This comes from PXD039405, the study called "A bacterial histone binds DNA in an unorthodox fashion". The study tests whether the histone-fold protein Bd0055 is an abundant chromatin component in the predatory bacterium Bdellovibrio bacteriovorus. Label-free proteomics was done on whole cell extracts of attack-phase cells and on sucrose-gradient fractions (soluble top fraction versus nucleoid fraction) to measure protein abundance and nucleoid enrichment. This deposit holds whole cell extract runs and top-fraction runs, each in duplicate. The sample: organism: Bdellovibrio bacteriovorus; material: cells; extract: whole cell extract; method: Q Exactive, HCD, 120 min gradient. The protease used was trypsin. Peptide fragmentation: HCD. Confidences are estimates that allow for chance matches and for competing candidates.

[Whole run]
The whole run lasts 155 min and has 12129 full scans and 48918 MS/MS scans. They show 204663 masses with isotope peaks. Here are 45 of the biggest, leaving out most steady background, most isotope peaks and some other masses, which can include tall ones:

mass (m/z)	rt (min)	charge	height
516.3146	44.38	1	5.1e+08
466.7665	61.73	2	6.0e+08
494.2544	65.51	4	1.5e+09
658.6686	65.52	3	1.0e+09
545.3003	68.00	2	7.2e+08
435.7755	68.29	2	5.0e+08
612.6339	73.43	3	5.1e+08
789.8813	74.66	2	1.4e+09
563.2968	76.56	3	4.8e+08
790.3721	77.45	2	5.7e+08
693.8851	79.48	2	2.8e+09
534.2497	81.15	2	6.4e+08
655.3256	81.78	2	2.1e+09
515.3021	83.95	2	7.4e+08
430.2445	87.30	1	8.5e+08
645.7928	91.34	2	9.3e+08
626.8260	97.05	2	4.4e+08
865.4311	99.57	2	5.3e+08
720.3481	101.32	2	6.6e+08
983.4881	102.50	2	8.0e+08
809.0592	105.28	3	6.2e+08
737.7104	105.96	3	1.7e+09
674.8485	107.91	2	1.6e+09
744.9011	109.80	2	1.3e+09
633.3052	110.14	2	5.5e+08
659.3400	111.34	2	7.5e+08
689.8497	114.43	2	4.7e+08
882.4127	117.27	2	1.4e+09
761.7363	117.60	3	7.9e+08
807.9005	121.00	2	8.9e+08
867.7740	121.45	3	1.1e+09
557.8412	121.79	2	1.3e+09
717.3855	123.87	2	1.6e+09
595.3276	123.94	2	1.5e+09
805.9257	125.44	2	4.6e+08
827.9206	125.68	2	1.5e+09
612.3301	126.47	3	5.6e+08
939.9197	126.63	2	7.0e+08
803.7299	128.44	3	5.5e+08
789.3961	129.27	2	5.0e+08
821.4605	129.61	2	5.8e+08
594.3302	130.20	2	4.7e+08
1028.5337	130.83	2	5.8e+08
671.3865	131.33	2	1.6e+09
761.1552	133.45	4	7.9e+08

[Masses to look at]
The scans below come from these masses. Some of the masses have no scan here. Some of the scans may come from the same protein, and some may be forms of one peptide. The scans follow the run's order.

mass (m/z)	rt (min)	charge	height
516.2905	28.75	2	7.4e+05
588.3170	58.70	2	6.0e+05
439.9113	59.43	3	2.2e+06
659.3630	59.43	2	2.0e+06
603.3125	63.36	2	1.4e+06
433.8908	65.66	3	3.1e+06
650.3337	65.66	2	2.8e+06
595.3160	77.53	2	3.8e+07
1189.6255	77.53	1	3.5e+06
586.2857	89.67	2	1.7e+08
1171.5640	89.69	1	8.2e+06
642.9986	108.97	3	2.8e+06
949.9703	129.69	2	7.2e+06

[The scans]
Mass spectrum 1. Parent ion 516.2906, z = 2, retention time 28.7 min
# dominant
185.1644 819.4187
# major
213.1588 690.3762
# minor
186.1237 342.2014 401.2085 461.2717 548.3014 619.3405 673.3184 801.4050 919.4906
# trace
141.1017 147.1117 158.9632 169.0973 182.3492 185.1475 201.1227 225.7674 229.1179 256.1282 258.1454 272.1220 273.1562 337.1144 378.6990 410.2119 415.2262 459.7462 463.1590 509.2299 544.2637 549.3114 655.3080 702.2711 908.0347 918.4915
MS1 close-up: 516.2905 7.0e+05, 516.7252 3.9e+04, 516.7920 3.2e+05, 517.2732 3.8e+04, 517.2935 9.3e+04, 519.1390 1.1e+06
Proposed peptide: LVEAASK[Carbamidomethyl]EK
Probability: 0.75
Other contenders: n/a
Identified fragments:
147.1117 → y1+
185.1644 → a2+
201.1227 → int VE-CO
213.1588 → b2+
229.1179 → int VE
258.1454 → y2-H2O+
272.1220 → int EAA
273.1562 → int SK[Carbamidomethyl]
342.2014 → b3+
401.2085 → y7-H2O++
410.2119 → y7++
415.2262 → int AASK[Carbamidomethyl]
459.7462 → y8++
461.2717 → y3+
548.3014 → y4+
619.3405 → y5+
690.3762 → y6+
801.4050 → y7-H2O+
819.4187 → y7+
918.4915 → y8+
919.4906 → y8+ isotope

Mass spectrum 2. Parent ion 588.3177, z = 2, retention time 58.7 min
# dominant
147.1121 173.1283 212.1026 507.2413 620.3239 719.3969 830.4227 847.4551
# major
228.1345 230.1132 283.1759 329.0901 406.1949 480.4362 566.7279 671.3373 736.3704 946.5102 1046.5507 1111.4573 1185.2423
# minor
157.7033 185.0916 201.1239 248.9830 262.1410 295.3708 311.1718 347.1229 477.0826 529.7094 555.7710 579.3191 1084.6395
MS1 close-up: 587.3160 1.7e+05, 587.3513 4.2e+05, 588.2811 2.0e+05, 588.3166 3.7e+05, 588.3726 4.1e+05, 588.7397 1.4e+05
Proposed peptide: GATVQVITGSDK
Probability: 0.99
Other contenders: n/a
Identified fragments:
147.1121 → y1+
173.1283 → int TV-CO
201.1239 → int TV
212.1026 → b3-H2O+
228.1345 → int VQ
230.1132 → b3+
262.1410 → y2+
311.1718 → b4-H2O+
406.1949 → y4+
507.2413 → y5+
579.3191 → precursor-H2O++
620.3239 → y6+
719.3969 → y7+
830.4227 → y8-NH3+
847.4551 → y8+
946.5102 → y9+

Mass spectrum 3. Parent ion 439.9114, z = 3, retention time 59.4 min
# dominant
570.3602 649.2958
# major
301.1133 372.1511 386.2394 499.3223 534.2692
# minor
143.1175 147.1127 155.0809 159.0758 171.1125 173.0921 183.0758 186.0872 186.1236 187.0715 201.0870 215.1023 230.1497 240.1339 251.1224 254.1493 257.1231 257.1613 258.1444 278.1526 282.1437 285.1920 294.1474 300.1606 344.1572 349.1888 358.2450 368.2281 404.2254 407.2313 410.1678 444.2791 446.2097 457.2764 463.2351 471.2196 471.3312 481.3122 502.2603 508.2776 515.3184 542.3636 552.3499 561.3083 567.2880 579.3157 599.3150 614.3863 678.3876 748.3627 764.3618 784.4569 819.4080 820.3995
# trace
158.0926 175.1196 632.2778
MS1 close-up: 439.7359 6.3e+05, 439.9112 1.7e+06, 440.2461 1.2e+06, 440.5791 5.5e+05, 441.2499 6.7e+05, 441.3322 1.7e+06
Proposed peptide: KGTVIAVDANAMK
Probability: 0.99
Other contenders: n/a
Identified fragments:
143.1175 → int AV-CO
147.1127 → y1+
158.0926 → int AN-CO
159.0758 → int GT
171.1125 → int AV
186.0872 → int AN
186.1236 → b2+
187.0715 → int DA
215.1023 → int VD
240.1339 → int GTV-H2O
257.1231 → int ANA
258.1444 → int GTV
278.1526 → y2+
301.1133 → int DAN
349.1888 → y3+
358.2450 → a4+
368.2281 → b4-H2O+
372.1511 → int DANA
386.2394 → b4+
446.2097 → y4-NH3+
463.2351 → y4+
471.3312 → a5+
481.3122 → b5-H2O+
499.3223 → b5+
534.2692 → y5+
542.3636 → a6+
552.3499 → b6-H2O+
570.3602 → b6+
649.2958 → y6+
748.3627 → y7+
784.4569 → b8+
819.4080 → y8+

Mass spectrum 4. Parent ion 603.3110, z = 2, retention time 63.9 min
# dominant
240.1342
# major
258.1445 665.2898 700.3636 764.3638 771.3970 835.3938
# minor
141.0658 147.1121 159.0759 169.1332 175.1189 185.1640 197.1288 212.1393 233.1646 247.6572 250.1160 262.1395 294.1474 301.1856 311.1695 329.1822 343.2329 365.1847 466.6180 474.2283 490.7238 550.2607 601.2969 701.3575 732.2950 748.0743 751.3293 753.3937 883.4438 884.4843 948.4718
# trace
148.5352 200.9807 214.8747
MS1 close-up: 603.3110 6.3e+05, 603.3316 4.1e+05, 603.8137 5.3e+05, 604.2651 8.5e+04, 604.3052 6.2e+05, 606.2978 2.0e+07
Proposed peptide: GTVIAVDANAM[Oxidation]K
Probability: 0.99
Other contenders: n/a
Identified fragments:
141.0658 → b2-H2O+
147.1121 → y1+
159.0759 → b2+
240.1342 → b3-H2O+
258.1445 → b3+
294.1474 → y2+
301.1856 → y3-CH4SO+
365.1847 → y3+
550.2607 → y5+
665.2898 → y6+
700.3636 → y7-CH4SO+
764.3638 → y7+
771.3970 → y8-CH4SO+
835.3938 → y8+
884.4843 → y9-CH4SO+
948.4718 → y9+

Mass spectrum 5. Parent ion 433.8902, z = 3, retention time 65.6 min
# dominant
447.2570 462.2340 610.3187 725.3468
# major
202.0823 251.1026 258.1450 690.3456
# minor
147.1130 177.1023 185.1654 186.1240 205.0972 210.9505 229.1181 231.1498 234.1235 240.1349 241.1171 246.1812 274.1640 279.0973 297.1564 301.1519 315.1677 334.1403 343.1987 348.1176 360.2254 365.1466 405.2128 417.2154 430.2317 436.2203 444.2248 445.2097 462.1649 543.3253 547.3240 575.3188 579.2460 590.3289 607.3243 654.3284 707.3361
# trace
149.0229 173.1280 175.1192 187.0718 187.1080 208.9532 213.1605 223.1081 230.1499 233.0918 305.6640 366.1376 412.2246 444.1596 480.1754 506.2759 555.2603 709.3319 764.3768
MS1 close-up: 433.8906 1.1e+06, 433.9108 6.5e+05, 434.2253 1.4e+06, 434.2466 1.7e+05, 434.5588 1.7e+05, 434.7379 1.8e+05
Proposed peptide: KEGFIDYSNVK
Probability: 0.99
Other contenders: n/a
Identified fragments:
147.1130 → y1+
177.1023 → int GF-CO
187.0718 → int EG
202.0823 → int SN
205.0972 → int GF
223.1081 → b4-NH3++
229.1181 → int ID
230.1499 → a2+
233.0918 → int YS-H2O
240.1349 → b2-H2O+
241.1171 → b2-NH3+
246.1812 → y2+
251.1026 → int YS
258.1450 → b2+
279.0973 → int DY
297.1564 → b3-H2O+
301.1519 → int SNV
305.6640 → y5++
315.1677 → b3+
334.1403 → int EGF
343.1987 → y3-NH3+
360.2254 → y3+
365.1466 → int YSN
430.2317 → y4-NH3+
444.2248 → b4-H2O+
445.2097 → b4-NH3+
447.2570 → y4+
462.2340 → b4+
480.1754 → int DYSN
547.3240 → a5+
575.3188 → b5+
610.3187 → y5+
690.3456 → b6+
707.3361 → y6-H2O+
725.3468 → y6+

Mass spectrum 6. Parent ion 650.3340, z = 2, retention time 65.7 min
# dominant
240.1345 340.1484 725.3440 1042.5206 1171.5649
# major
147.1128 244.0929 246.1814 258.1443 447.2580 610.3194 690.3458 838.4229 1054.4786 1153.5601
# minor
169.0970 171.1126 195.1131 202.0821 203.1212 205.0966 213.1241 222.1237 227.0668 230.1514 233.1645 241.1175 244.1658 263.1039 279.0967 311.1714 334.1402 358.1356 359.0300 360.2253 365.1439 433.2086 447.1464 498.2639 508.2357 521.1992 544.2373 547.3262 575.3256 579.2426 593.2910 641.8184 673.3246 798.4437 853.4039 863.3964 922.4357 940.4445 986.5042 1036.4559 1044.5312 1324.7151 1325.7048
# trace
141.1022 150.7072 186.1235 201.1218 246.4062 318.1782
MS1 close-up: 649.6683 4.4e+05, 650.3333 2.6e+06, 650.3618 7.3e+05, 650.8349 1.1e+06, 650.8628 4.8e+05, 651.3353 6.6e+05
Same neutral mass as scan 5, at another charge and at about the same time. Recurring here: that scan's b5+, b6+, y1+, y2+, y3+, y4+, y5+ and y6+.
Proposed peptide: KEGFIDYSNVK
Probability: 0.99
Other contenders: n/a
Identified fragments:
147.1128 → y1+
202.0821 → int SN
205.0966 → int GF
230.1514 → a2+
240.1345 → b2-H2O+
241.1175 → b2-NH3+
246.1814 → y2+
258.1443 → b2+
279.0967 → int DY
334.1402 → int EGF
360.2253 → y3+
365.1439 → int YSN
433.2086 → int GFID
447.2580 → y4+
547.3262 → a5+
575.3256 → b5+
593.2910 → y5-NH3+
610.3194 → y5+
641.8184 → precursor-NH3++
673.3246 → b6-NH3+
690.3458 → b6+
725.3440 → y6+
838.4229 → y7+
853.4039 → b7+
922.4357 → b8-H2O+
940.4445 → b8+
1036.4559 → b9-H2O+
1042.5206 → y9+
1054.4786 → b9+
1153.5601 → b10+
1171.5649 → y10+

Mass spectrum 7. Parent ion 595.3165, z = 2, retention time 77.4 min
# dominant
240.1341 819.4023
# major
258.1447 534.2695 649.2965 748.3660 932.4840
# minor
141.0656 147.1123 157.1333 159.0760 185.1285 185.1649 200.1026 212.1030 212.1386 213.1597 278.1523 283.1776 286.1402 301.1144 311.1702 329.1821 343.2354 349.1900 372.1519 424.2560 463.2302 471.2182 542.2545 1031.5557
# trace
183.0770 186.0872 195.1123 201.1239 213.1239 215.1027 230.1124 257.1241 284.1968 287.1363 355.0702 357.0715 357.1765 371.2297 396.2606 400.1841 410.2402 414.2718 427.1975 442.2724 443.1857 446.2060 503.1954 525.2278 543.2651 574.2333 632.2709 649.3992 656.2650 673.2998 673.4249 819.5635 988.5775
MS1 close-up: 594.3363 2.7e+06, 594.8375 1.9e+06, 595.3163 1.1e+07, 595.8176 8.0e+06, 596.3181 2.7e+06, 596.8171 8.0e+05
Relative to scan 4, this peptide measures about 15.99 Da lighter. Shared peaks include scan 4's b2+, b3+ and y1+. Shifted by that mass: that scan's y2+ to 278.1523, y3+ to 349.1900, y5+ to 534.2695, y6+ to 649.2965, y7+ to 748.3660.
Proposed peptide: GTVIAVDANAMK
Probability: 0.99
Other contenders: n/a
Identified fragments:
141.0656 → b2-H2O+
147.1123 → y1+
157.1333 → int IA-CO
159.0760 → b2+
185.1285 → int IA
185.1649 → int VI-CO
186.0872 → int AN
201.1239 → int TV
213.1597 → int VI
215.1027 → int VD
240.1341 → b3-H2O+
257.1241 → int ANA
258.1447 → b3+
278.1523 → y2+
284.1968 → int VIA
286.1402 → int AVD
301.1144 → int DAN
343.2354 → a4+
349.1900 → y3+
357.1765 → int AVDA
371.2297 → b4+
372.1519 → int DANA
400.1841 → int VDAN
424.2560 → b5-H2O+
446.2060 → y4-NH3+
463.2302 → y4+
534.2695 → y5+
632.2709 → y6-NH3+
649.2965 → y6+
748.3660 → y7+
819.4023 → y8+
932.4840 → y9+
1031.5557 → y10+

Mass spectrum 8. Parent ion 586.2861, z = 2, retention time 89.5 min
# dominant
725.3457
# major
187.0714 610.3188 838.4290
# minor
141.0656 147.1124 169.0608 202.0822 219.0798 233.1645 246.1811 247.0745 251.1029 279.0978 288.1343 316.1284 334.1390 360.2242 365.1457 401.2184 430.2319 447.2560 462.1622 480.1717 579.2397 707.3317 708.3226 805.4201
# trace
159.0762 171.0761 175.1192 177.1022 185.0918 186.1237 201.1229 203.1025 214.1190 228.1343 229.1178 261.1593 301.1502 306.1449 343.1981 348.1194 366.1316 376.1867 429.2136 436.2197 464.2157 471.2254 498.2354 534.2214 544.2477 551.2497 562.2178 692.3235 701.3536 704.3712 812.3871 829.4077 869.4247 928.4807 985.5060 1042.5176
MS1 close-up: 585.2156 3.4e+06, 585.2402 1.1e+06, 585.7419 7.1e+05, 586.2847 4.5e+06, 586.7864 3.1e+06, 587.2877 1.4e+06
Against scan 5, the neutral mass is about 128.09 Da lighter. The peaks in common include scan 5's y1+, y2+, y3+, y4+, y5+ and y6+. Shifted by that mass: scan 5's b3+ to 187.0714 (b2+ here), b4+ to 334.1390 (b3+ here).
Proposed peptide: EGFIDYSNVK
Probability: 0.99
Other contenders: n/a
Identified fragments:
147.1124 → y1+
159.0762 → a2+
169.0608 → b2-H2O+
186.1237 → int NV-CO
187.0714 → b2+
201.1229 → int ID-CO
202.0822 → int SN
214.1190 → int NV
229.1178 → int ID
233.1645 → int FI-CO
246.1811 → y2+
251.1029 → int YS
261.1593 → int FI
279.0978 → int DY
301.1502 → int SNV
306.1449 → a3+
316.1284 → b3-H2O+
334.1390 → b3+
343.1981 → y3-NH3+
348.1194 → int DYS-H2O
360.2242 → y3+
365.1457 → int YSN
366.1316 → int DYS
376.1867 → int FID
429.2136 → b4-H2O+
430.2319 → y4-NH3+
447.2560 → y4+
464.2157 → int YSNV
480.1717 → int DYSN
610.3188 → y5+
707.3317 → y6-H2O+
708.3226 → y6-NH3+
725.3457 → y6+
838.4290 → y7+
985.5060 → y8+
1042.5176 → y9+

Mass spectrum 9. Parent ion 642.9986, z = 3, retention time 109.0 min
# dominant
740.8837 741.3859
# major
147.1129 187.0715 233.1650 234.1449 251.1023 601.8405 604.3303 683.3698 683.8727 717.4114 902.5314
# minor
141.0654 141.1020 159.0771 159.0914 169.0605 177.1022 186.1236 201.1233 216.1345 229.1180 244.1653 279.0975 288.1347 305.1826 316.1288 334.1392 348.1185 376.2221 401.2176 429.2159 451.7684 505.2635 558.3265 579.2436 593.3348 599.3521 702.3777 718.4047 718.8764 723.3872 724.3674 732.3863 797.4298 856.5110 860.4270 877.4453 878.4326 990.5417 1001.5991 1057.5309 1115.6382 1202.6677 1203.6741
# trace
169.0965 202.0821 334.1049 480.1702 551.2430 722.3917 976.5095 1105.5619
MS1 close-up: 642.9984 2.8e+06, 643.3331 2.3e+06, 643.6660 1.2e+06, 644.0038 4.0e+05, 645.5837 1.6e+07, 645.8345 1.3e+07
Compared with scan 8, the neutral mass is about 755.42 Da heavier. Shared peaks include scan 8's b2+, b3+ and y1+. Moved by the same mass: scan 8's y2+ to 1001.5991 (y9+ here), y3+ to 1115.6382 (y10+ here), y4+ to 1202.6677 (y11+ here).
Proposed peptide: EGFIDYSNVK[Carbamidomethyl]LVEAASK
Probability: 0.90
Other contenders: n/a
Identified fragments:
147.1129 → y1+
159.0771 → a2+
169.0605 → b2-H2O+
187.0715 → b2+
201.1233 → int ID-CO
202.0821 → int SN
216.1345 → y2-H2O+
229.1180 → int ID
234.1449 → y2+
251.1023 → int YS
279.0975 → int DY
305.1826 → y3+
316.1288 → b3-H2O+
334.1392 → b3+
376.2221 → y4+
429.2159 → b4-H2O+
451.7684 → y8++
480.1702 → int DYSN
505.2635 → y5+
558.3265 → y10++
593.3348 → y11-NH3++
601.8405 → y11++
604.3303 → y6+
683.3698 → y12++
683.8727 → y12++ isotope
717.4114 → y7+
740.8837 → y13++
741.3859 → y13++ isotope
797.4298 → y14++
902.5314 → y8+
1001.5991 → y9+
1115.6382 → y10+
1202.6677 → y11+
1203.6741 → y11+ isotope

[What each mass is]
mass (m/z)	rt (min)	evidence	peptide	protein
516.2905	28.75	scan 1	LVEAASK[Carbamidomethyl]EK (uncertain)	rplX, if the peptide is right
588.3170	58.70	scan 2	GATVQVITGSDK	rplX
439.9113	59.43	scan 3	KGTVIAVDANAMK	rplX
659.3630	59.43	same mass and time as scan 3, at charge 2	KGTVIAVDANAMK	rplX
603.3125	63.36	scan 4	GTVIAVDANAM[Oxidation]K	rplX
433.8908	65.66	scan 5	KEGFIDYSNVK	rplX
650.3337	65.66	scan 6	KEGFIDYSNVK	rplX
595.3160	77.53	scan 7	GTVIAVDANAMK	rplX
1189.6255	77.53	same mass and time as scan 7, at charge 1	GTVIAVDANAMK	rplX
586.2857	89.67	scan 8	EGFIDYSNVK	rplX
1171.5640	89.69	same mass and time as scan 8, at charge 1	EGFIDYSNVK	rplX
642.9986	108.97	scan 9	EGFIDYSNVK[Carbamidomethyl]LVEAASK	rplX
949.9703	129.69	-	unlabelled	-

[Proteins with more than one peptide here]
- Scans 2, 3, 4, 5, 6, 7, 8 and 9: 6 peptides of Large ribosomal subunit protein uL24 (rplX, Q6MPB7). These scans cover residues 8-19, 22-34 and 55-72 of its 86 residues. Scan 1 may belong here too.